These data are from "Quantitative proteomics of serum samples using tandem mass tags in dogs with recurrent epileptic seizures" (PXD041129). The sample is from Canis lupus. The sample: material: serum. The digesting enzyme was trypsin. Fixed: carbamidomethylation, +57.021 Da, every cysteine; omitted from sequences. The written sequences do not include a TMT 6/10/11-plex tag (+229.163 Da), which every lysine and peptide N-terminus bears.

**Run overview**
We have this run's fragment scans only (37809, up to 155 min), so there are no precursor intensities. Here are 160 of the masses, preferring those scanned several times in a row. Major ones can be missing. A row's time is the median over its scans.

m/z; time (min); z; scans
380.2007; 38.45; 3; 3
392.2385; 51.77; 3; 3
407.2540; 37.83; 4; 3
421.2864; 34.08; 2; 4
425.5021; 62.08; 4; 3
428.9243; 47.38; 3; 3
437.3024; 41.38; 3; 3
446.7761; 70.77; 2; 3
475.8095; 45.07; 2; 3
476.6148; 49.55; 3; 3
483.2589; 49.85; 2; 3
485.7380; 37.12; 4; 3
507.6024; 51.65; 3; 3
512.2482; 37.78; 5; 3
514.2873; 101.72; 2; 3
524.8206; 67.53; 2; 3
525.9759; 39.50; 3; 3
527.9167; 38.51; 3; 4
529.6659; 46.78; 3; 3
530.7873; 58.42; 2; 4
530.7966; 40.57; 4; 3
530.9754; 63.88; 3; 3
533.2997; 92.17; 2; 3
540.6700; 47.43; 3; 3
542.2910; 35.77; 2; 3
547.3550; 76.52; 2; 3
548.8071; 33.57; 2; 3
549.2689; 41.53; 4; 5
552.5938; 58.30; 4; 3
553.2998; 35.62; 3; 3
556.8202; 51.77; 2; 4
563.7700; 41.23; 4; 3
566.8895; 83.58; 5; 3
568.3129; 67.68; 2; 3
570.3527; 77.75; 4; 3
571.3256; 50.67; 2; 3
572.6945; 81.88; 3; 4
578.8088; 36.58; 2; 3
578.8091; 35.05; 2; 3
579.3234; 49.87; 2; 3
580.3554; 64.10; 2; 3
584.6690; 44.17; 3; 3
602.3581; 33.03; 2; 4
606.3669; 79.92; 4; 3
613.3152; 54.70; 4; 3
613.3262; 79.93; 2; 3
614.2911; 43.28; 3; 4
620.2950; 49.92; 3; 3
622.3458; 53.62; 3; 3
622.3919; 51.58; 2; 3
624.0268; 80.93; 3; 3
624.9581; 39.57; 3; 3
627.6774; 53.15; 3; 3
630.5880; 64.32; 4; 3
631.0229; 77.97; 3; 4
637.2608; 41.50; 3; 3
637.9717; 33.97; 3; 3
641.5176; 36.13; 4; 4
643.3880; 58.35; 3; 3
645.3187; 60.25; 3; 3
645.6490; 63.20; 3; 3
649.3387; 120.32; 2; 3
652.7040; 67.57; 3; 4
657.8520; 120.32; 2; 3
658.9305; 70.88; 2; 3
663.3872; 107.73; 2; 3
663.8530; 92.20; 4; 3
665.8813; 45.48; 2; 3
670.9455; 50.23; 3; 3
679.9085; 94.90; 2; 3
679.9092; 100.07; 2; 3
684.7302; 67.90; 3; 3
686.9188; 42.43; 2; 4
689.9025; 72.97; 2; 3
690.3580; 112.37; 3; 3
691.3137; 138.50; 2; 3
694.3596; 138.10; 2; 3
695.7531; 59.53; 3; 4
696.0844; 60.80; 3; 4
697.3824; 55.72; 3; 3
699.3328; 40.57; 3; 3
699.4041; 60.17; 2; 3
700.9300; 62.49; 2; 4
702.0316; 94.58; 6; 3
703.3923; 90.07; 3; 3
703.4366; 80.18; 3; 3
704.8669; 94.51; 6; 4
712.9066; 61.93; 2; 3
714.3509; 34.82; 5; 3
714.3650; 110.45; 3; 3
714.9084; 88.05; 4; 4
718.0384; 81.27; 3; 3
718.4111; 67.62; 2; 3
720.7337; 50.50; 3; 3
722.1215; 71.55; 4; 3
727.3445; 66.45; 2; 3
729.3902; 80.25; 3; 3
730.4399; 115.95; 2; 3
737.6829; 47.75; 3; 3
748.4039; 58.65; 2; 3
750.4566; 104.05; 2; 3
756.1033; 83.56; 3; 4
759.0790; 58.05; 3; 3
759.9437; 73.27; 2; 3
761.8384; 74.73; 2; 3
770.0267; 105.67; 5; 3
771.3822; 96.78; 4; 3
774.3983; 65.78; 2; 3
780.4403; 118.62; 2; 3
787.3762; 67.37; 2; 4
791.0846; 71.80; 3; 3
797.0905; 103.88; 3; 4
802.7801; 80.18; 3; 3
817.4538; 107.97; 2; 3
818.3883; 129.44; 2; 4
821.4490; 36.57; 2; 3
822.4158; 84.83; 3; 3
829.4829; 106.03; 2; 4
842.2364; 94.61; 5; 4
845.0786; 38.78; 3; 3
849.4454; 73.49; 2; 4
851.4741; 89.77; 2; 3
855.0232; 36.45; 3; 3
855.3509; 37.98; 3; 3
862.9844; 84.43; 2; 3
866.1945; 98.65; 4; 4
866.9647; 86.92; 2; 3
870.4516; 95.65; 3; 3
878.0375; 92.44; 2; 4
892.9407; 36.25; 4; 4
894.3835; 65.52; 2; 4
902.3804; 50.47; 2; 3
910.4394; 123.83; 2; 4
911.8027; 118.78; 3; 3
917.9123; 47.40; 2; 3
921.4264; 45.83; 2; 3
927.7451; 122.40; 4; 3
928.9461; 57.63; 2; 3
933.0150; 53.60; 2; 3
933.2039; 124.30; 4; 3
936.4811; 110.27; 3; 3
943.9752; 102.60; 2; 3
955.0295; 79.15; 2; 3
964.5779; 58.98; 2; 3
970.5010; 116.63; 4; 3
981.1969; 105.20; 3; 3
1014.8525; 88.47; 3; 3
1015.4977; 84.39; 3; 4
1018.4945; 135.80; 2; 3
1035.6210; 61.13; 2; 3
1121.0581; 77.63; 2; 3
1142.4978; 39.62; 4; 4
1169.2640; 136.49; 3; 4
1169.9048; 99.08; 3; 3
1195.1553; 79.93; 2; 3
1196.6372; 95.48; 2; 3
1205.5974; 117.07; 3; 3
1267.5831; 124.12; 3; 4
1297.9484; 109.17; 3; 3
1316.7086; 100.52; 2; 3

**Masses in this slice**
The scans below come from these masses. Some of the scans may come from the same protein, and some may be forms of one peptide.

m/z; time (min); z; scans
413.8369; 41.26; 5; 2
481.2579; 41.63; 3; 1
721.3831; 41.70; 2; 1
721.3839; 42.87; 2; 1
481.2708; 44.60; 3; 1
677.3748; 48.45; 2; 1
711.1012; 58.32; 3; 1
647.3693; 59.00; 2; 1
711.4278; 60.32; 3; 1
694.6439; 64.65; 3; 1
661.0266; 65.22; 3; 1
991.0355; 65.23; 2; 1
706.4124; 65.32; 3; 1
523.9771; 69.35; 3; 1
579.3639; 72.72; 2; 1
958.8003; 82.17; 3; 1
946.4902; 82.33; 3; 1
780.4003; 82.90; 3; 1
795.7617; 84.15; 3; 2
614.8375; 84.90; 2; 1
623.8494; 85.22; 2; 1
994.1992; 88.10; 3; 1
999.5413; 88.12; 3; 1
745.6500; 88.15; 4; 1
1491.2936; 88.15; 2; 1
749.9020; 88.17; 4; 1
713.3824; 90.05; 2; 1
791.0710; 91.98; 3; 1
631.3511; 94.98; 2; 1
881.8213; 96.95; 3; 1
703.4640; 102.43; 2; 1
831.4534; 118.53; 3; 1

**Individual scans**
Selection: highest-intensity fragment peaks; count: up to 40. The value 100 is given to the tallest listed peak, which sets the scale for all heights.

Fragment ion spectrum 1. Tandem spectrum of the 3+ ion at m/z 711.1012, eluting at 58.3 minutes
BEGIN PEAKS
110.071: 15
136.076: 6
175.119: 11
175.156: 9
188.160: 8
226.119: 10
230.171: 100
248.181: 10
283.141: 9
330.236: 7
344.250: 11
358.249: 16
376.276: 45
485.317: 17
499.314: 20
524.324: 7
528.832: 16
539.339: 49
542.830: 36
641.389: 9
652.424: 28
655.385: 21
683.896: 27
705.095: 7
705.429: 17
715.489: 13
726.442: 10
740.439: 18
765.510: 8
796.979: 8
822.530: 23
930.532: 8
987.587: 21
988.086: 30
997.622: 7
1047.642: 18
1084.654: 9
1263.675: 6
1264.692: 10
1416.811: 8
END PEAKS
Best hit: QKPGQSPQGLIYK - very strong
Annotated peaks: 136.08 [Imm-Y] | 226.12 [internal PQ] | 230.17 [intact tag] | 283.14 [internal PGQ] | 330.24 [a1] | 358.25 [b2++] | 376.28 [y1] | 499.31 [b5++] | 524.32 [y7++] | 539.34 [y2] | 542.83 [b6++] | 652.42 [y3] | 655.39 [b8++] | 683.90 [b9++] | 705.10 [prec-H2O+++] | 705.43 [prec-NH3+++] | 715.49 [b2] | 740.44 [b10++] | 765.51 [y4] | 796.98 [b11++] | 822.53 [y5] | 997.62 [b5] | 1047.64 [y7] | 1084.65 [b6] | 1416.81 [y11]

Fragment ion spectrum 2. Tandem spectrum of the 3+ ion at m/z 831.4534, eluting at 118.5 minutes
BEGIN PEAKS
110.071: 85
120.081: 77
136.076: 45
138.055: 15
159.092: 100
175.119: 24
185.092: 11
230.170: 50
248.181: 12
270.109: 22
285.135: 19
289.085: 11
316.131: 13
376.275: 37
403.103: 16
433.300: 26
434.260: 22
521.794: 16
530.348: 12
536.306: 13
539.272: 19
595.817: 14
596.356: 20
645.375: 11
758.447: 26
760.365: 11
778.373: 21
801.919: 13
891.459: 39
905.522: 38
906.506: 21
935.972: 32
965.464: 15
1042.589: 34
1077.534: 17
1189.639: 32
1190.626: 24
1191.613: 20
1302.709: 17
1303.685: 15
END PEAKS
Best hit: GFPCSLWILFHFLTVQAAR - very strong
Annotated peaks: 110.07 [Imm-H] | 120.08 [Imm-F] | 159.09 [Imm-W] | 175.12 [y1] | 230.17 [intact tag] | 285.14 [internal FH] | 434.26 [b2] | 521.79 [y9++] | 645.38 [y6] | 758.45 [y7] | 760.37 [b5-H2O] | 778.37 [b5] | 891.46 [b6] | 905.52 [y8] | 1042.59 [y9] | 1077.53 [b7] | 1189.64 [y10] | 1190.63 [b8] | 1302.71 [y11] | 1303.69 [b9]

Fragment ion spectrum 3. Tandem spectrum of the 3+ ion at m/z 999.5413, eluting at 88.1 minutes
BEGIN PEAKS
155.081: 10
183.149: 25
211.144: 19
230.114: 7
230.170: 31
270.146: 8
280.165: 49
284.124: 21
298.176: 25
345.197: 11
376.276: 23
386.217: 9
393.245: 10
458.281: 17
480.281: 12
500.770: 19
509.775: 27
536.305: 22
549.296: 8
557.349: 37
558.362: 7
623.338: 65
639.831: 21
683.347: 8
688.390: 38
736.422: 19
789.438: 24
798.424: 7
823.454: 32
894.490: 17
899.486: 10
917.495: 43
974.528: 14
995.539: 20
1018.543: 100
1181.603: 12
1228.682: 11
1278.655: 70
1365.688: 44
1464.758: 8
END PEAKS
Best hit: DIVMTQTP(+15.99)LSLSVSPGETASISCK selected as M+1 - strong
Annotated peaks: 155.08 [internal PG] | 230.11 [internal TQ] | 230.17 [intact tag] | 284.12 [internal PGE] | 345.20 [b1] | 376.28 [y1] | 458.28 [b2] | 536.31 [y2] | 557.35 [b3] | 623.34 [y3] | 639.83 [y10++] | 683.35 [y11++] | 688.39 [b4] | 736.42 [y4] | 789.44 [b5] | 823.45 [y5] | 894.49 [y6] | 899.49 [b6-H2O] | 917.50 [b6] | 995.54 [y7] | 1018.54 [b7] | 1181.60 [y9] | 1278.66 [y10] | 1365.69 [y11] | 1464.76 [y12]

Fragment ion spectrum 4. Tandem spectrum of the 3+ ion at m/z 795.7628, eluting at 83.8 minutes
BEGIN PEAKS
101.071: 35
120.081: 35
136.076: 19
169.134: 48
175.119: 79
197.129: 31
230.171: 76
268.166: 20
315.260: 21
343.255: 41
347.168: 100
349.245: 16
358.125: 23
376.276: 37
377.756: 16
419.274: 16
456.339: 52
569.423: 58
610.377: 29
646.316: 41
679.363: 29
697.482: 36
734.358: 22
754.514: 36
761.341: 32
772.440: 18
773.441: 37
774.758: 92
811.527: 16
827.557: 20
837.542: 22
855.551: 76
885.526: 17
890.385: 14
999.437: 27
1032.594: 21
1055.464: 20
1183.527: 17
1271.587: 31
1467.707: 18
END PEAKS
Best hit: unknown

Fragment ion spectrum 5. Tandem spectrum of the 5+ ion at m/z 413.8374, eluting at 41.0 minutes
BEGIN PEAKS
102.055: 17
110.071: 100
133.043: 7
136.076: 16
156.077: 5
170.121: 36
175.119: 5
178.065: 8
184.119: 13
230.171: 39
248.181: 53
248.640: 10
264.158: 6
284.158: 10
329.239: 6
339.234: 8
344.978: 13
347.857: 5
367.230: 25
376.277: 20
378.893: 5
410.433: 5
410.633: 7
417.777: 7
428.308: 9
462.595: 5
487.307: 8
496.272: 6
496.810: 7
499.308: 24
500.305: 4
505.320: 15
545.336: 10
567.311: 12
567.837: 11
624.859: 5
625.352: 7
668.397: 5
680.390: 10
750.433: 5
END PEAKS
Best hit: no peptide assigned

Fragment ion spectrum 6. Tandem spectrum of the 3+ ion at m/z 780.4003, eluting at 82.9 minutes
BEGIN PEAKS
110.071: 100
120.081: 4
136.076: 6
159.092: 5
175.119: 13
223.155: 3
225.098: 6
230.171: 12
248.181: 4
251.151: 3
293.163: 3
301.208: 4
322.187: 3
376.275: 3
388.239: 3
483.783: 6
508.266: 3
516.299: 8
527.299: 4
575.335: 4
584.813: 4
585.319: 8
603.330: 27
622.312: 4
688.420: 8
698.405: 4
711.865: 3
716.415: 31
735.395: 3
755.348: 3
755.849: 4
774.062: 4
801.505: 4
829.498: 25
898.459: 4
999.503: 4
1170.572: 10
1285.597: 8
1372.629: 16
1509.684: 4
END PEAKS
Best hit: ASQSLLHSN(+0.98)GNTYLNWFR selected as M+1 - weak or ASQSLLHSDGNTYLNWFR selected as M+1 - very weak
Annotated peaks (best match): 110.07 [Imm-H] | 120.08 [Imm-F] | 136.08 [Imm-Y] | 159.09 [Imm-W] | 175.12 [y1] | 223.16 [internal LH-CO] | 225.10 [internal HS] | 230.17 [intact tag] | 251.15 [internal LH] | 301.21 [b1] | 322.19 [y2] | 388.24 [b2] | 483.78 [b7++] | 508.27 [y3] | 516.30 [b3] | 527.30 [b8++] | 575.34 [a4] | 584.81 [b9++] | 585.32 [b4-H2O] | 603.33 [b4] | 622.31 [y4] | 688.42 [a5] | 698.41 [b5-H2O] | 711.87 [b12-H2O++] | 716.42 [b5] | 735.40 [y5] | 755.35 [y12++] | 755.85 [y12++ isotope] | 774.06 [prec-H2O+++] | 801.51 [a6] | 829.50 [b6] | 898.46 [y6] | 999.50 [y7] | 1170.57 [y9] | 1285.60 [y10] | 1372.63 [y11] | 1509.68 [y12]

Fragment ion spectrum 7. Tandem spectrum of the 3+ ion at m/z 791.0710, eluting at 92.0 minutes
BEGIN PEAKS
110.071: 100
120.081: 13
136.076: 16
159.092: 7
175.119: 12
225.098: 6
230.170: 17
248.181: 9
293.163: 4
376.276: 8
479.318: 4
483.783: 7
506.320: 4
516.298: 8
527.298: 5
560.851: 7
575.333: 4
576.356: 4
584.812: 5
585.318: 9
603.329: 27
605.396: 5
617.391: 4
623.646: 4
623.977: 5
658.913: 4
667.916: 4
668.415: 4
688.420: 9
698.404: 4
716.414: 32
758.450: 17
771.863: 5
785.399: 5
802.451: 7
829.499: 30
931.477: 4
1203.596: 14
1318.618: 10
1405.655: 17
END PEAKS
Best hit: ASQSLLHSN(+0.98)GNTYLFWFR - very strong
Annotated peaks: 110.07 [Imm-H] | 120.08 [Imm-F] | 136.08 [Imm-Y] | 159.09 [Imm-W] | 175.12 [y1] | 225.10 [internal HS] | 230.17 [intact tag] | 483.78 [b7++] | 516.30 [b3] | 527.30 [b8++] | 575.33 [a4] | 584.81 [b9++] | 585.32 [b4-H2O] | 603.33 [b4] | 688.42 [a5] | 698.40 [b5-H2O] | 716.41 [b5] | 771.86 [y12++] | 785.40 [prec-NH3+++] | 829.50 [b6] | 931.48 [y6] | 1203.60 [y9] | 1318.62 [y10] | 1405.66 [y11]

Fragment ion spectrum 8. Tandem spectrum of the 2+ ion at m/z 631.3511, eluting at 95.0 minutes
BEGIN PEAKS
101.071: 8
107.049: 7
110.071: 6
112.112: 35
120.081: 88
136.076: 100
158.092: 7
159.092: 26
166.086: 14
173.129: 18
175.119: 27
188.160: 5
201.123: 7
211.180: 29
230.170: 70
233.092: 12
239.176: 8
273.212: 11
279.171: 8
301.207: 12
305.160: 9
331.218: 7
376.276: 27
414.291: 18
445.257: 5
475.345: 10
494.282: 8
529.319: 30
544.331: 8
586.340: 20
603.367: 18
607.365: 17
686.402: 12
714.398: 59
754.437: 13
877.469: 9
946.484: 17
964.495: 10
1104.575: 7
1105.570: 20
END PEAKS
Best hit: TYLFWFR - moderate
Annotated peaks: 120.08 [Imm-F] | 136.08 [Imm-Y] | 158.09 [y1-NH3] | 159.09 [Imm-W] | 175.12 [y1] | 230.17 [intact tag] | 305.16 [y2-NH3] | 331.22 [b1] | 494.28 [b2] | 607.37 [b3] | 754.44 [b4]

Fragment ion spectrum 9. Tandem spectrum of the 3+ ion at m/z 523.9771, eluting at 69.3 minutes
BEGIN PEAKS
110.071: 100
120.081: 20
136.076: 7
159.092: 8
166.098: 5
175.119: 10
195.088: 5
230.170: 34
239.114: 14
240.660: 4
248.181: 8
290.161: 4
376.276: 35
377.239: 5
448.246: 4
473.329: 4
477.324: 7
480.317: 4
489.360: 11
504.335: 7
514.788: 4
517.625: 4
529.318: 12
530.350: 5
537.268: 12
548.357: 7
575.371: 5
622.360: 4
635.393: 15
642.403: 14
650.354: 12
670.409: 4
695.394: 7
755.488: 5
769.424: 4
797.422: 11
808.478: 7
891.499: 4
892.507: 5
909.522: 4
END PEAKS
Best hit: LHSVNDWLK - strong
Annotated peaks: 110.07 [Imm-H] | 159.09 [Imm-W] | 230.17 [intact tag] | 240.66 [b2++] | 376.28 [y1] | 448.25 [b6++] | 480.32 [b2] | 489.36 [y2]

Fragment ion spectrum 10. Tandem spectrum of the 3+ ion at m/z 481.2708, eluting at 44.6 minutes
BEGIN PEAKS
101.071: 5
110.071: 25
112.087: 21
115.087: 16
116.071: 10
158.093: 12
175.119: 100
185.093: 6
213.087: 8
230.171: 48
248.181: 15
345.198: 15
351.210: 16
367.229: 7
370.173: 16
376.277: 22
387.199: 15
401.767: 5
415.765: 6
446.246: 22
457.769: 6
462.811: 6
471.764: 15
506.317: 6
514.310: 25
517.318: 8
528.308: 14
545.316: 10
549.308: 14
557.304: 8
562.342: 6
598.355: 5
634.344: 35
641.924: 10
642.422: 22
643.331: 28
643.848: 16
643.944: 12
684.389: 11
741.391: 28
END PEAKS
Best hit: DTVRPSGIPDR - moderate
Annotated peaks: 112.09 [Imm-R-NH3] | 158.09 [y1-NH3] | 175.12 [y1] | 185.09 [internal PS] | 213.09 [internal PD] | 230.17 [intact tag] | 345.20 [b1] | 351.21 [b4++] | 370.17 [y3-NH3] | 387.20 [y3] | 446.25 [b2] | 471.76 [b7++] | 517.32 [a3] | 528.31 [b8++] | 545.32 [b3] | 549.31 [y10++] | 557.30 [y5] | 634.34 [b10++] | 684.39 [b4-NH3] | 741.39 [y7]

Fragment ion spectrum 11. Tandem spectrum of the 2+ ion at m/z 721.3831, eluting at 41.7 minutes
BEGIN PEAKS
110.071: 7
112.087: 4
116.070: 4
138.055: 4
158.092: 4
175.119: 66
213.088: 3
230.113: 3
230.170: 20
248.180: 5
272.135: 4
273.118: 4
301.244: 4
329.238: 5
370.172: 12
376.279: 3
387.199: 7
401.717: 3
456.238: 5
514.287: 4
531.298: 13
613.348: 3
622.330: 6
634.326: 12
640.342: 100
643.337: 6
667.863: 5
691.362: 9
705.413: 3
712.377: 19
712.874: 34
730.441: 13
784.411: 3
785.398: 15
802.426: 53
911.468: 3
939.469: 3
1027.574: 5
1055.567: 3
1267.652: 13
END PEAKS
Best hit: VSN(+0.98)RDPGVPDR - very strong
Annotated peaks: 112.09 [Imm-R-NH3] | 158.09 [y1-NH3] | 175.12 [y1] | 213.09 [internal DP] | 230.17 [intact tag] | 272.14 [y2-H2O] | 273.12 [y2-NH3] | 301.24 [a1] | 329.24 [b1] | 370.17 [y3-NH3] | 387.20 [y3] | 401.72 [b5++] | 456.24 [y8++] | 531.30 [b3] | 622.33 [y6-H2O] | 634.33 [b10++] | 640.34 [y6] | 712.38 [prec-H2O++] | 712.87 [prec-NH3++] | 784.41 [b5-H2O] | 785.40 [b5-NH3] | 802.43 [b5] | 911.47 [y8] | 939.47 [b7-NH3] | 1027.57 [a8] | 1055.57 [b8] | 1267.65 [b10]

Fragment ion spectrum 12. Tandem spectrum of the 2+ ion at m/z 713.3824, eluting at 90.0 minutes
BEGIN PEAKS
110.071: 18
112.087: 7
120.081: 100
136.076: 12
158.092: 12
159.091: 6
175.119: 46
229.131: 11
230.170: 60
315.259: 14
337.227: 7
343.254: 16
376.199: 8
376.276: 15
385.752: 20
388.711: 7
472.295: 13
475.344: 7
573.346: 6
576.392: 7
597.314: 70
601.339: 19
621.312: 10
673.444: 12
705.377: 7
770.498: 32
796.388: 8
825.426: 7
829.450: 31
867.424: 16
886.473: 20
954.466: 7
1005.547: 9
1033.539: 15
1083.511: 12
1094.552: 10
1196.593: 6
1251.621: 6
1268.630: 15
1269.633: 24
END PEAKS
Best hit: LEEIDGFFAR - very strong
Annotated peaks: 112.09 [Imm-R-NH3] | 120.08 [Imm-F] | 158.09 [y1-NH3] | 175.12 [y1] | 229.13 [y2-NH3] | 230.17 [intact tag] | 315.26 [a1] | 343.25 [b1] | 376.20 [y3-NH3] | 472.30 [b2] | 573.35 [a3] | 597.31 [y5] | 601.34 [b3] | 825.43 [y7] | 829.45 [b5] | 886.47 [b6] | 954.47 [y8] | 1005.55 [a7] | 1033.54 [b7] | 1083.51 [y9]

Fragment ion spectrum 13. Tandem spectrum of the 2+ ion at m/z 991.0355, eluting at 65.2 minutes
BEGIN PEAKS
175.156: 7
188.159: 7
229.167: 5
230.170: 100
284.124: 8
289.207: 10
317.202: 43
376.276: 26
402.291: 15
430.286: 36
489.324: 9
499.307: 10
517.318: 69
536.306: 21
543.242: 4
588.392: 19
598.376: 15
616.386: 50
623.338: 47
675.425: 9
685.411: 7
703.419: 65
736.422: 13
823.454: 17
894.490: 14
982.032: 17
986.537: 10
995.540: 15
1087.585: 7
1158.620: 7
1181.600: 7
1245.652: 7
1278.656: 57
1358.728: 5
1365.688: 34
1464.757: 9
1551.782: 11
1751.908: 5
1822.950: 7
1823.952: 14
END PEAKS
Best hit: SLSVSPGETASISCK - very strong
Annotated peaks: 230.17 [intact tag] | 284.12 [internal PGE] | 289.21 [a1] | 317.20 [b1] | 376.28 [y1] | 402.29 [a2] | 430.29 [b2] | 489.32 [a3] | 499.31 [b3-H2O] | 517.32 [b3] | 536.31 [y2] | 543.24 [internal PGETAS] | 588.39 [a4] | 598.38 [b4-H2O] | 616.39 [b4] | 623.34 [y3] | 675.43 [a5] | 685.41 [b5-H2O] | 703.42 [b5] | 736.42 [y4] | 823.45 [y5] | 894.49 [y6] | 982.03 [prec-H2O++] | 986.54 [b8] | 995.54 [y7] | 1087.59 [b9] | 1158.62 [b10] | 1181.60 [y9] | 1245.65 [b11] | 1278.66 [y10] | 1358.73 [b12] | 1365.69 [y11] | 1464.76 [y12] | 1551.78 [y13]

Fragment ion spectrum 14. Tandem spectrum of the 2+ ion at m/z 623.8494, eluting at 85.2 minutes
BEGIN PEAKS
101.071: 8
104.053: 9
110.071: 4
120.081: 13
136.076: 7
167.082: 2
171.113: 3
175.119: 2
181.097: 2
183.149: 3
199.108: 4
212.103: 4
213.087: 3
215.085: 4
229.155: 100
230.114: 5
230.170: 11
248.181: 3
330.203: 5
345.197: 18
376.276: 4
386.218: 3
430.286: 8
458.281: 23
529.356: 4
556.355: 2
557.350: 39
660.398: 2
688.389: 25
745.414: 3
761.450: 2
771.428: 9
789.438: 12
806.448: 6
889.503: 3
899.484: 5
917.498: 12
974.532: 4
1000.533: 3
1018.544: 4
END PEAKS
Best hit: DIVMTQTPL - very strong
Annotated peaks: 101.07 [Imm-Q] | 104.05 [Imm-M] | 171.11 [internal TP-CO] | 181.10 [internal TP-H2O] | 199.11 [internal TP] | 212.10 [internal TQ-H2O] | 229.16 [y2] | 230.11 [internal TQ] | 230.17 [intact tag] | 330.20 [y3] | 345.20 [b1] | 430.29 [a2] | 458.28 [b2] | 529.36 [a3] | 557.35 [b3] | 660.40 [a4] | 688.39 [b4] | 771.43 [b5-H2O] | 789.44 [b5] | 889.50 [a6] | 899.48 [b6-H2O] | 917.50 [b6] | 1000.53 [b7-H2O] | 1018.54 [b7]

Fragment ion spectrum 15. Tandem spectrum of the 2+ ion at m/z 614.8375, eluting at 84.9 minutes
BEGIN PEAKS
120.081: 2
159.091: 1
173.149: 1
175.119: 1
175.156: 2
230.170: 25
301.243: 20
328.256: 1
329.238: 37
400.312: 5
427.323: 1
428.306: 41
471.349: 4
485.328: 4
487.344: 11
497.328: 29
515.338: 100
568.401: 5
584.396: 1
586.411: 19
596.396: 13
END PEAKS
Best hit: TYLNWFR - weak
Annotated peaks: 120.08 [Imm-F] | 159.09 [Imm-W] | 175.12 [y1] | 230.17 [intact tag]

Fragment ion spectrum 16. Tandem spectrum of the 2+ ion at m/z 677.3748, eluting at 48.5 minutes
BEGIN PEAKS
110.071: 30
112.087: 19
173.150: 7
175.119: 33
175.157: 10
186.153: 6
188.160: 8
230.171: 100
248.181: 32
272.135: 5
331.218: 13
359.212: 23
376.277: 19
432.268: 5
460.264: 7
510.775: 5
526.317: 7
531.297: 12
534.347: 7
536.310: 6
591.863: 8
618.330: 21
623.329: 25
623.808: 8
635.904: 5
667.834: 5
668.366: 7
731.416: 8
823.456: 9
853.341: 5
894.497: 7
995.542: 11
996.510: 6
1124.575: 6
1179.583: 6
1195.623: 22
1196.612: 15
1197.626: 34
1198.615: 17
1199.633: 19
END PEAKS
Against scan 13, this peptide measures about 627.32 Da lighter. The peaks in common include that scan's y1, y2, y3, y5, y6 and y7. Shifted by that mass: that scan's b8 to 359.21 (b1 here), b9 to 460.26 (b2 here), b10 to 531.30 (b3 here), b11 to 618.33 (b4 here), b12 to 731.42 (b5 here).
Best hit: ETASISCK - very strong
Annotated peaks: 230.17 [intact tag] | 331.22 [a1] | 359.21 [b1] | 376.28 [y1] | 432.27 [a2] | 460.26 [b2] | 531.30 [b3] | 536.31 [y2] | 618.33 [b4] | 623.33 [y3] | 668.37 [prec-H2O++] | 731.42 [b5] | 823.46 [y5] | 894.50 [y6] | 995.54 [y7]

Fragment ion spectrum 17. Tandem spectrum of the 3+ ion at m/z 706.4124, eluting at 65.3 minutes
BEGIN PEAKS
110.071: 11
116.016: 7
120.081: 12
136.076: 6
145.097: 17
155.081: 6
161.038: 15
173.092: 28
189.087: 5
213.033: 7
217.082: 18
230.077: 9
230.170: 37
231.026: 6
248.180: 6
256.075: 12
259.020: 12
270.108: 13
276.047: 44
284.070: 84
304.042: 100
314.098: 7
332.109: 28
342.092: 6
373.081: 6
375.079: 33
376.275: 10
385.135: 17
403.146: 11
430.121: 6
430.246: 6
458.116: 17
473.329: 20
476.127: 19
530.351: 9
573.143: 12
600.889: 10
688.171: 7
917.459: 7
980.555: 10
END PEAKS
Best hit: AELQMDKLEQPK - strong
Annotated peaks: 230.17 [intact tag] | 376.28 [y1] | 430.25 [b2] | 473.33 [y2] | 600.89 [y6++] | 917.46 [b6]

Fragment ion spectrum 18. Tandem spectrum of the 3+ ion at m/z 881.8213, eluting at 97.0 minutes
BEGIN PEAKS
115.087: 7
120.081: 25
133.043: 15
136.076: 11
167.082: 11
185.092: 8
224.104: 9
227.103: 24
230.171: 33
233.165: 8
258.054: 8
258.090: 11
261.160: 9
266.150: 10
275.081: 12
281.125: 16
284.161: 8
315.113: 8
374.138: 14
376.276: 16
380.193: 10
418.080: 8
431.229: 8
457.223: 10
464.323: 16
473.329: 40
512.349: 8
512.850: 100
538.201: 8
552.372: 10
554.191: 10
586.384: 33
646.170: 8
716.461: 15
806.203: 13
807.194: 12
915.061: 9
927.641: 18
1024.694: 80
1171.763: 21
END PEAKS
Best hit: no confident match

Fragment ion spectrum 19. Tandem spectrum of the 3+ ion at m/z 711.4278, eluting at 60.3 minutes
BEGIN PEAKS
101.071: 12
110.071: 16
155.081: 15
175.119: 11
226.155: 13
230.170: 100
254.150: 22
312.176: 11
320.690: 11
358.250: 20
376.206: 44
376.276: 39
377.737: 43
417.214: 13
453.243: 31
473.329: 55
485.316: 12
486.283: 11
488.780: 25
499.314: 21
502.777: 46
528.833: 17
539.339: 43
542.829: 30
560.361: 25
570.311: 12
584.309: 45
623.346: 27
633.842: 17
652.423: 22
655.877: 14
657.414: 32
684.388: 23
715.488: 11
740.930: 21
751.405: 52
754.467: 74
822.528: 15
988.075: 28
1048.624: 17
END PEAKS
Against scan 1, this peptide measures about 0.98 Da heavier. Recurring here: scan 1's b2, b2++, b5++, b6++, y1, y2, y3 and y5. Shifted by that mass, divided by the ion's charge: that scan's b8++ to 655.88, b9++ to 684.39, b10++ to 740.93, y7 to 1048.62.
Best hit: QKPGQSPQ(+0.98)GLIYK - very strong
Annotated peaks: 101.07 [Imm-Q] | 230.17 [intact tag] | 358.25 [b2++] | 376.28 [y1] | 499.31 [b5++] | 539.34 [y2] | 542.83 [b6++] | 652.42 [y3] | 655.88 [b8++] | 684.39 [b9++] | 715.49 [b2] | 740.93 [b10++] | 822.53 [y5] | 1048.62 [y7]

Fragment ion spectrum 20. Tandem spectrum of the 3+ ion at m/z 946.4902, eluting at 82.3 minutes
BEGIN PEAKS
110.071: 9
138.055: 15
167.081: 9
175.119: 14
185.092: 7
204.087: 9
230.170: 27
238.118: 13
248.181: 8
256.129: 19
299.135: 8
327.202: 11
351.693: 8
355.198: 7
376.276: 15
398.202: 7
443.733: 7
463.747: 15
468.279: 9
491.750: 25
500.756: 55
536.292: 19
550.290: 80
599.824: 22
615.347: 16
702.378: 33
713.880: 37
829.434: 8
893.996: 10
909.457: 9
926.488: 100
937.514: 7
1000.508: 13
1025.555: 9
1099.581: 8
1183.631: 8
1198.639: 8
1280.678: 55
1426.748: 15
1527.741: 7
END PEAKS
Best hit: THFSPSNVVLDMPSAVPGPQMGALR - very strong
Annotated peaks: 110.07 [Imm-H] | 167.08 [internal SP-H2O] | 175.12 [y1] | 185.09 [internal SP] | 230.17 [intact tag] | 238.12 [internal PSA-H2O] | 256.13 [internal PSA] | 299.14 [internal PSN] | 351.69 [b4++] | 355.20 [internal PSAV] | 398.20 [internal PSNV] | 443.73 [b6++] | 463.75 [y9++] | 468.28 [b2] | 491.75 [b7-H2O++] | 500.76 [b7++] | 550.29 [b8++] | 599.82 [b9++] | 615.35 [b3] | 702.38 [b4] | 713.88 [b11++] | 829.43 [y8] | 909.46 [y9-NH3] | 926.49 [y9] | 1000.51 [b7] | 1025.56 [y10] | 1099.58 [b8] | 1183.63 [y12] | 1198.64 [b9] | 1280.68 [y13] | 1426.75 [b11]

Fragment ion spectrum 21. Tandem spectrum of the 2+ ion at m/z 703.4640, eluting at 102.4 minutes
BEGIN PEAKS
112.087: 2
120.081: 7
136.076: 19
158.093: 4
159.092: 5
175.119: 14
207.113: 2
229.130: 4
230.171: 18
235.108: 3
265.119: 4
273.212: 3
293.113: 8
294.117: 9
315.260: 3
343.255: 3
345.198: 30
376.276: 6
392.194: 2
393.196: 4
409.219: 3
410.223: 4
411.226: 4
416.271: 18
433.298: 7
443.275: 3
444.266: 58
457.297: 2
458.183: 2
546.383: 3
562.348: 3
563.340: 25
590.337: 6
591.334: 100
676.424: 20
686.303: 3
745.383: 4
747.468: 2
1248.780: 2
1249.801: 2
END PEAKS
Best hit: LVAAYILGK - moderate
Annotated peaks: 136.08 [Imm-Y] | 230.17 [intact tag] | 315.26 [a1] | 343.26 [b1] | 376.28 [y1] | 416.27 [y2-NH3] | 433.30 [y2] | 546.38 [y3] | 747.47 [b5]

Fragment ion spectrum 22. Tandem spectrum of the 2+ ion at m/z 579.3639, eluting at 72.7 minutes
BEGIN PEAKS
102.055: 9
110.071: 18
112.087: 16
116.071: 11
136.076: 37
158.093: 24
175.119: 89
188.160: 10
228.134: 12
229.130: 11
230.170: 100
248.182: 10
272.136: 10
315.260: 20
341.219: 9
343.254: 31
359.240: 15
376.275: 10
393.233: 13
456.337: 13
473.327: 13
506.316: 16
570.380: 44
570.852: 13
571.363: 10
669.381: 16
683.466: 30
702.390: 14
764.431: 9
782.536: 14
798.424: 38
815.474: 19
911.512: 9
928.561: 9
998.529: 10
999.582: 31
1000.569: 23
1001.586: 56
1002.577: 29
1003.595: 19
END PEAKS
Best hit: LINLVSNR - very strong
Annotated peaks: 112.09 [Imm-R-NH3] | 158.09 [y1-NH3] | 175.12 [y1] | 229.13 [y4-H2O++] | 230.17 [intact tag] | 272.14 [y2-NH3] | 315.26 [a1] | 341.22 [internal INL] | 343.25 [b1] | 456.34 [b2] | 570.38 [b3] | 570.85 [prec-NH3++] | 683.47 [b4] | 702.39 [y6] | 782.54 [b5] | 815.47 [y7]
Looks chimeric with: YLYEIAR (2+, m/z 578.83): 359.24 [y3] | 506.32 [b2] | 669.38 [b3] | 764.43 [y6] | 798.42 [b4] | 911.51 [b5]

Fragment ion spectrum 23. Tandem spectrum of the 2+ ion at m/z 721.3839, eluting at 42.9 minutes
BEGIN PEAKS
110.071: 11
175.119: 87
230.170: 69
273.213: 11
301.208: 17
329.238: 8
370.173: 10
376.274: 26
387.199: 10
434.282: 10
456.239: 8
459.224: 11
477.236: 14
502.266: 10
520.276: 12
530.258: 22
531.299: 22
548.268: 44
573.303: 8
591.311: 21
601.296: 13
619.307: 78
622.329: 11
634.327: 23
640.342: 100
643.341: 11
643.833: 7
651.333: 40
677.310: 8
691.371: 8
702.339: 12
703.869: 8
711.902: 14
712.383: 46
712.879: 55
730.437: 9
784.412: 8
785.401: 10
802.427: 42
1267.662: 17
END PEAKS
Same precursor as scan 11. Shared peaks include scan 11's b1, b3, b5, b10++, y1, y3, y6 and y8++.
Best hit: VSN(+0.98)RDPGVPDR - very strong
Annotated peaks: 175.12 [y1] | 230.17 [intact tag] | 329.24 [b1] | 370.17 [y3-NH3] | 387.20 [y3] | 456.24 [y8++] | 531.30 [b3] | 548.27 [y10-H2O++] | 622.33 [y6-H2O] | 634.33 [b10++] | 640.34 [y6] | 712.38 [prec-H2O++] | 712.88 [prec-H2O++ isotope] | 784.41 [b5-H2O] | 785.40 [b5-NH3] | 802.43 [b5]

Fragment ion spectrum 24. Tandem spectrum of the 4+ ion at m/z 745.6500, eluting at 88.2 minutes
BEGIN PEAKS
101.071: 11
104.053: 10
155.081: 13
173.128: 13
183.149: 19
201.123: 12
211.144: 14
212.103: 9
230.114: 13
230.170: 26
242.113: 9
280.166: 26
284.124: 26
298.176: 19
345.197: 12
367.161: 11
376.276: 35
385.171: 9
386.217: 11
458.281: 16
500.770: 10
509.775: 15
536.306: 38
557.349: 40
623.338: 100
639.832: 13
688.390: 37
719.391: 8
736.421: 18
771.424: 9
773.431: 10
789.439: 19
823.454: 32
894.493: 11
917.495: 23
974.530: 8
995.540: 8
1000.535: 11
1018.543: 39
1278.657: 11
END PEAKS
Compared with scan 13, this peptide measures about 998.51 Da heavier. Recurring here: that scan's y1, y2, y3, y4, y5, y6, y7 and y10.
Best hit: DIVMTQTPLSLSVSPGETASISCK - very strong
Annotated peaks: 101.07 [Imm-Q] | 104.05 [Imm-M] | 155.08 [internal PG] | 173.13 [internal LS-CO] | 183.15 [internal PL-CO] | 201.12 [internal LS] | 211.14 [internal PL] | 212.10 [internal TQ-H2O] | 230.11 [internal TQ] | 230.17 [intact tag] | 242.11 [internal SPG] | 280.17 [internal PLS-H2O] | 284.12 [internal PGE] | 298.18 [internal PLS] | 345.20 [b1] | 376.28 [y1] | 385.17 [internal PGET] | 458.28 [b2] | 536.31 [y2] | 557.35 [b3] | 623.34 [y3] | 639.83 [y10++] | 688.39 [b4] | 719.39 [y4-NH3] | 736.42 [y4] | 771.42 [b5-H2O] | 789.44 [b5] | 823.45 [y5] | 894.49 [y6] | 917.50 [b6] | 995.54 [y7] | 1000.54 [b7-H2O] | 1018.54 [b7] | 1278.66 [y10]

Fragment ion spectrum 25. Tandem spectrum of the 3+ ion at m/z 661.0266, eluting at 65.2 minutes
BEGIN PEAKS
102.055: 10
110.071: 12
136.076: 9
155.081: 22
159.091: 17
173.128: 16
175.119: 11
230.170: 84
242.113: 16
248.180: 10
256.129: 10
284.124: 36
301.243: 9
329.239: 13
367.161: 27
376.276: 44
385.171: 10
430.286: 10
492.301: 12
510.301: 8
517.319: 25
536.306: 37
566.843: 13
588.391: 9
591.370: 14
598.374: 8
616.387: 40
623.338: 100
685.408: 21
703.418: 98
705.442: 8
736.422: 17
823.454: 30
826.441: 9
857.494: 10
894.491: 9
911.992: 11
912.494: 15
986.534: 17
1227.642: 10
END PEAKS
The same neutral mass as scan 13, in a different charge state and at about the same time. Recurring here: that scan's b5, b8, y1, y2, y3, y4, y5 and y6.
Best hit: SLSVSPGETASISCK - very strong
Annotated peaks: 102.06 [Imm-E] | 155.08 [internal PG] | 230.17 [intact tag] | 242.11 [internal SPG] | 284.12 [internal PGE] | 376.28 [y1] | 385.17 [internal PGET] | 430.29 [b2] | 517.32 [b3] | 536.31 [y2] | 588.39 [a4] | 598.37 [b4-H2O] | 616.39 [b4] | 623.34 [y3] | 685.41 [b5-H2O] | 703.42 [b5] | 736.42 [y4] | 823.45 [y5] | 857.49 [b7] | 894.49 [y6] | 986.53 [b8] | 1227.64 [b11-H2O]

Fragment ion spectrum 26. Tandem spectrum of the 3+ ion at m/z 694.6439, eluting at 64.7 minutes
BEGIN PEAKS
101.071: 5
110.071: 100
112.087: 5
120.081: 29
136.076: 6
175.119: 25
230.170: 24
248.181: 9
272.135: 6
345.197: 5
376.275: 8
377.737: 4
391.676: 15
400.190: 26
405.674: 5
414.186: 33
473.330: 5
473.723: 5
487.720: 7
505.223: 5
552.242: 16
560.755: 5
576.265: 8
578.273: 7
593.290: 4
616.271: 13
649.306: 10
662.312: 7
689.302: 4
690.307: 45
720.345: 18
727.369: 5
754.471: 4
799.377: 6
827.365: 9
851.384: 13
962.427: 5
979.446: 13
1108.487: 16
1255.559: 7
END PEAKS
Best hit: DCANHFEQMAAASMNR - very strong
Annotated peaks: 101.07 [Imm-Q] | 110.07 [Imm-H] | 112.09 [Imm-R-NH3] | 120.08 [Imm-F] | 175.12 [y1] | 230.17 [intact tag] | 272.14 [y2-NH3] | 345.20 [b1] | 405.67 [b5-NH3++] | 414.19 [b5++] | 487.72 [b6++] | 505.22 [b2] | 552.24 [b7++] | 576.27 [b3] | 578.27 [y5] | 616.27 [b8++] | 649.31 [y6] | 662.31 [a4] | 690.31 [b4] | 720.35 [y7] | 827.37 [b5] | 851.38 [y8] | 979.45 [y9] | 1108.49 [y10] | 1255.56 [y11]

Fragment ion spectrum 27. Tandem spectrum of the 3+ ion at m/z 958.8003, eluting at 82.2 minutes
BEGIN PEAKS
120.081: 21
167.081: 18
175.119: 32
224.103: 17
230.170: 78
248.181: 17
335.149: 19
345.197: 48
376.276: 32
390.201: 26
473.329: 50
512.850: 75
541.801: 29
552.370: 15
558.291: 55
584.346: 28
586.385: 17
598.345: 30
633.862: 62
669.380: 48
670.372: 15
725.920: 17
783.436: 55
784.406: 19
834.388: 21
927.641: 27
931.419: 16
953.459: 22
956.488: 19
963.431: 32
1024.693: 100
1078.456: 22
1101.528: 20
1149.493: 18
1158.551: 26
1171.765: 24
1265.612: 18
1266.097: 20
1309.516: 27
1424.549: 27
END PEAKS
Best hit: DWRPALNLAALDCADETNNAVCR - very strong
Annotated peaks: 175.12 [y1] | 230.17 [intact tag] | 335.15 [y2] | 345.20 [b1] | 541.80 [b7++] | 598.35 [b8++] | 633.86 [b9++] | 669.38 [b10++] | 725.92 [b11++] | 783.44 [b12++] | 834.39 [y7] | 956.49 [b15++] | 963.43 [y8] | 1078.46 [y9] | 1149.49 [y10] | 1265.61 [y22++] | 1309.52 [y11] | 1424.55 [y12]
Looks chimeric with: CPAPEM(+15.99)LGGPSVFIFPPKPK (3+, m/z 958.21): 376.28 [y1] | 473.33 [y2] | 558.29 [b3] | 927.64 [y4] | 931.42 [b6] | 1024.69 [y5] | 1101.53 [b8] | 1158.55 [b9] | 1171.77 [y6]

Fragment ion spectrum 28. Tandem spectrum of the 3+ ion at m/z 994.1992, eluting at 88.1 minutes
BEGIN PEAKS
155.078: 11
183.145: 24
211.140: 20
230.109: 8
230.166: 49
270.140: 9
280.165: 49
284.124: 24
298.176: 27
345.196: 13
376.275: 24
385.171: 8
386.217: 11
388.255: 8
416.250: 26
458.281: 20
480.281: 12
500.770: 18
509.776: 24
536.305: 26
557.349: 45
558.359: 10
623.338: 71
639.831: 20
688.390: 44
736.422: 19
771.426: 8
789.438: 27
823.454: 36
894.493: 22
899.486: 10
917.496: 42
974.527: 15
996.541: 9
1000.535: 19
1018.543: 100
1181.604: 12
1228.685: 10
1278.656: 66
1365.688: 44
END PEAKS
Best hit: DIVMTQTPLSLSVSPGETASISCK selected as M+1 - very strong
Annotated peaks: 280.17 [internal PLS-H2O] | 284.12 [internal PGE] | 298.18 [internal PLS] | 345.20 [b1] | 376.28 [y1] | 385.17 [internal PGET] | 458.28 [b2] | 536.31 [y2] | 557.35 [b3] | 623.34 [y3] | 639.83 [y10++] | 688.39 [b4] | 736.42 [y4] | 771.43 [b5-H2O] | 789.44 [b5] | 823.45 [y5] | 894.49 [y6] | 899.49 [b6-H2O] | 917.50 [b6] | 1000.54 [b7-H2O] | 1018.54 [b7] | 1181.60 [y9] | 1228.69 [b9] | 1278.66 [y10] | 1365.69 [y11]

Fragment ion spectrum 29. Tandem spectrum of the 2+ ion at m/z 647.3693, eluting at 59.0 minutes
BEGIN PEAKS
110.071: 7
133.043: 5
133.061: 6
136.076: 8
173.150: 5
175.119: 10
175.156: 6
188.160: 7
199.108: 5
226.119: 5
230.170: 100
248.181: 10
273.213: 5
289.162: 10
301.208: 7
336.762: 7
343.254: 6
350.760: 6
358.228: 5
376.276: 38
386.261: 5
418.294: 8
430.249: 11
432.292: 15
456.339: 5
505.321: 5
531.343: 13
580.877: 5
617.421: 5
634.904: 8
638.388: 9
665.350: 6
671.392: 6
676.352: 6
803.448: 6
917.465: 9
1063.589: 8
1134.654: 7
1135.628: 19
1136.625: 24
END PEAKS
Best hit: AELQMDK selected as M+1 - strong
Annotated peaks: 230.17 [intact tag] | 273.21 [a1] | 301.21 [b1] | 376.28 [y1] | 430.25 [b2] | 671.39 [b4] | 917.47 [b6]

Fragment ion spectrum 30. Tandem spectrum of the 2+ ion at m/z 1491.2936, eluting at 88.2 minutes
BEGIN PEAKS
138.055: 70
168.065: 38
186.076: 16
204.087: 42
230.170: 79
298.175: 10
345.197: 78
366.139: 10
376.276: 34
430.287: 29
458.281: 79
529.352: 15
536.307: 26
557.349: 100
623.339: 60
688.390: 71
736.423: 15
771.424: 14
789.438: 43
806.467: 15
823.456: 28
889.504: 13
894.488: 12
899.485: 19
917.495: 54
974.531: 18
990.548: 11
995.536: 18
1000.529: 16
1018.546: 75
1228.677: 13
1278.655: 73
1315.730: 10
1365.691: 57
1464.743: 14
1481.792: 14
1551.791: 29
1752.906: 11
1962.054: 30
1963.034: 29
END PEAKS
Best hit: DIVMTQTPLSLSVSPGETASISCK selected as M+2 - very strong
Annotated peaks: 230.17 [intact tag] | 298.18 [internal PLS] | 345.20 [b1] | 376.28 [y1] | 430.29 [a2] | 458.28 [b2] | 529.35 [a3] | 536.31 [y2] | 557.35 [b3] | 623.34 [y3] | 688.39 [b4] | 736.42 [y4] | 771.42 [b5-H2O] | 789.44 [b5] | 823.46 [y5] | 889.50 [a6] | 894.49 [y6] | 899.49 [b6-H2O] | 917.50 [b6] | 990.55 [a7] | 995.54 [y7] | 1000.53 [b7-H2O] | 1018.55 [b7] | 1228.68 [b9] | 1278.66 [y10] | 1365.69 [y11] | 1481.79 [prec-NH3++] | 1551.79 [y13] | 1962.05 [y17]

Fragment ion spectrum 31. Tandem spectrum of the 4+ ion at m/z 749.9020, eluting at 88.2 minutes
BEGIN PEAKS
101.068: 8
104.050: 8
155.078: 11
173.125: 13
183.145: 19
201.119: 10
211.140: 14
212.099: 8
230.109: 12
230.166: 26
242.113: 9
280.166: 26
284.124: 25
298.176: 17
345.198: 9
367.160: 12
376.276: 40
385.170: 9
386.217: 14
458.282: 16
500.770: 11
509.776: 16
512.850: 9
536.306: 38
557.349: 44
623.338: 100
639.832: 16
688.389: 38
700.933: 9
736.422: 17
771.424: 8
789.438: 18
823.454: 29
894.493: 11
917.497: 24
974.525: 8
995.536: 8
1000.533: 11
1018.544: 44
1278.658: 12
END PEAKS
Best hit: DIVMTQTP(+15.99)LSLSVSPGETASISCK selected as M+1 - strong or DIVMTQTPLSLSVSP(+15.99)GETASISCK selected as M+1 - very weak
The fragments leave the site open.
Annotated peaks (best match): 242.11 [internal SPG] | 284.12 [internal PGE] | 345.20 [b1] | 376.28 [y1] | 385.17 [internal PGET] | 458.28 [b2] | 536.31 [y2] | 557.35 [b3] | 623.34 [y3] | 639.83 [y10++] | 688.39 [b4] | 736.42 [y4] | 771.42 [b5-H2O] | 789.44 [b5] | 823.45 [y5] | 894.49 [y6] | 917.50 [b6] | 995.54 [y7] | 1000.53 [b7-H2O] | 1018.54 [b7] | 1278.66 [y10]

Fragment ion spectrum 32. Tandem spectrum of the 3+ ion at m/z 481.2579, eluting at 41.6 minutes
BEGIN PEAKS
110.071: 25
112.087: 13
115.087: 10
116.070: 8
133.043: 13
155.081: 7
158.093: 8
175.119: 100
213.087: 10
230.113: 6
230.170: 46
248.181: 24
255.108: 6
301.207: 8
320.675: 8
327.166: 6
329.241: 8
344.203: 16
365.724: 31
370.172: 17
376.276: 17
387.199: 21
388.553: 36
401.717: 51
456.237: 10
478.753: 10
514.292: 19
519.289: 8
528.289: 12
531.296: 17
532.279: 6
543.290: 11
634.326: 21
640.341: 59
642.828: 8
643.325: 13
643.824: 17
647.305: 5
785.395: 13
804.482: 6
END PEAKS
The same neutral mass as scan 11, at another charge and at about the same time. Recurring here: that scan's b1, b3, b5++, b10++, y1, y3, y6 and y8++.
Best hit: VSN(+0.98)RDPGVPDR - very strong
Annotated peaks: 112.09 [Imm-R-NH3] | 155.08 [internal PG] | 158.09 [y1-NH3] | 175.12 [y1] | 213.09 [internal DP] | 230.17 [intact tag] | 320.68 [y6++] | 329.24 [b1] | 344.20 [b4++] | 370.17 [y3-NH3] | 387.20 [y3] | 401.72 [b5++] | 456.24 [y8++] | 478.75 [b7++] | 528.29 [b8++] | 531.30 [b3] | 543.29 [y5] | 634.33 [b10++] | 640.34 [y6] | 785.40 [b5-NH3]

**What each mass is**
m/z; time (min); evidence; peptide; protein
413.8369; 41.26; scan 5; unknown; -
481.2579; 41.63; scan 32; VSN(+0.98)RDPGVPDR; Ig-like domain-containing protein (A0A8C0SM52)
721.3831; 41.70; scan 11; VSN(+0.98)RDPGVPDR; Ig-like domain-containing protein (A0A8C0SM52)
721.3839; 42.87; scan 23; VSN(+0.98)RDPGVPDR; Ig-like domain-containing protein (A0A8C0SM52)
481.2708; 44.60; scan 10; DTVRPSGIPDR (uncertain); -
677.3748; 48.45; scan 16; ETASISCK; Ig-like domain-containing protein (A0A8C0SM52)
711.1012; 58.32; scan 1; QKPGQSPQGLIYK; a variant or close relative of Ig-like domain-containing protein (A0A8C0SM52)
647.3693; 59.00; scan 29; AELQMDK selected as M+1; QSOX1
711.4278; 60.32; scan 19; QKPGQSPQ(+0.98)GLIYK; a variant or close relative of Ig-like domain-containing protein (A0A8C0SM52)
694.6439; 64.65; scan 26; DCANHFEQMAAASMNR; QSOX1
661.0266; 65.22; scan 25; SLSVSPGETASISCK; Ig-like domain-containing protein (A0A8C0SM52)
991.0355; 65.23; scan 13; SLSVSPGETASISCK; Ig-like domain-containing protein (A0A8C0SM52)
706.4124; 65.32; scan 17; AELQMDKLEQPK; QSOX1
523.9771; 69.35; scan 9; LHSVNDWLK; QSOX1
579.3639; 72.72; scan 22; LINLVSNR; Ig-like domain-containing protein (A0A8C0SM52)
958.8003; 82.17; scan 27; DWRPALNLAALDCADETNNAVCR; QSOX1
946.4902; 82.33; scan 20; THFSPSNVVLDMPSAVPGPQMGALR; QSOX1
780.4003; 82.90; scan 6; ASQSLLHSN(+0.98)GNTYLNWFR selected as M+1 (uncertain); a variant or close relative of Ig-like domain-containing protein (A0A8C0SM52), if the peptide is right
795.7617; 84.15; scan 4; unknown; -
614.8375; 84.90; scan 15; TYLNWFR (only a guess); a variant or close relative of Ig-like domain-containing protein (A0A8C0SM52), if the peptide is right
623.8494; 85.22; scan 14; DIVMTQTPL; Ig-like domain-containing protein (A0A8C0SM52)
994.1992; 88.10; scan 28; DIVMTQTPLSLSVSPGETASISCK selected as M+1; Ig-like domain-containing protein (A0A8C0SM52)
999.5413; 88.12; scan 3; DIVMTQTP(+15.99)LSLSVSPGETASISCK selected as M+1; Ig-like domain-containing protein (A0A8C0SM52)
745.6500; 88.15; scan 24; DIVMTQTPLSLSVSPGETASISCK; Ig-like domain-containing protein (A0A8C0SM52)
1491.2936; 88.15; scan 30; DIVMTQTPLSLSVSPGETASISCK selected as M+2; Ig-like domain-containing protein (A0A8C0SM52)
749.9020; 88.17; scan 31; DIVMTQTP(+15.99)LSLSVSPGETASISCK selected as M+1 (site uncertain); Ig-like domain-containing protein (A0A8C0SM52)
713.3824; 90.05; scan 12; LEEIDGFFAR; QSOX1
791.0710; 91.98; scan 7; ASQSLLHSN(+0.98)GNTYLFWFR; Ig-like domain-containing protein (A0A8C0SM52)
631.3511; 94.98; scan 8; TYLFWFR (uncertain); Ig-like domain-containing protein (A0A8C0SM52), if the peptide is right
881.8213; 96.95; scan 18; unknown; -
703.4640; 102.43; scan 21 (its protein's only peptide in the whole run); LVAAYILGK (uncertain); Motile sperm domain-containing protein 1 (A0A8C0TNN6), if the peptide is right (rests on one peptide)
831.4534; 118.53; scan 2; GFPCSLWILFHFLTVQAAR; QSOX1

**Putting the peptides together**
- Scans 1, 3, 7, 11, 13, 14, 16, 19, 22, 23, 24, 25, 28, 30, 31 and 32: 8 peptides of Ig-like domain-containing protein (A0A8C0SM52) or of its close relatives. Scans 6, 8 and 15 may belong here too.
- Scans 2, 9, 12, 17, 20, 26, 27 and 29: 8 peptides of Sulfhydryl oxidase (QSOX1, A0A8C0PUZ8). These scans cover residues 87-109, 171-180, 349-357, 400-418, 449-464, 531-555 and 619-630 of its 740 residues.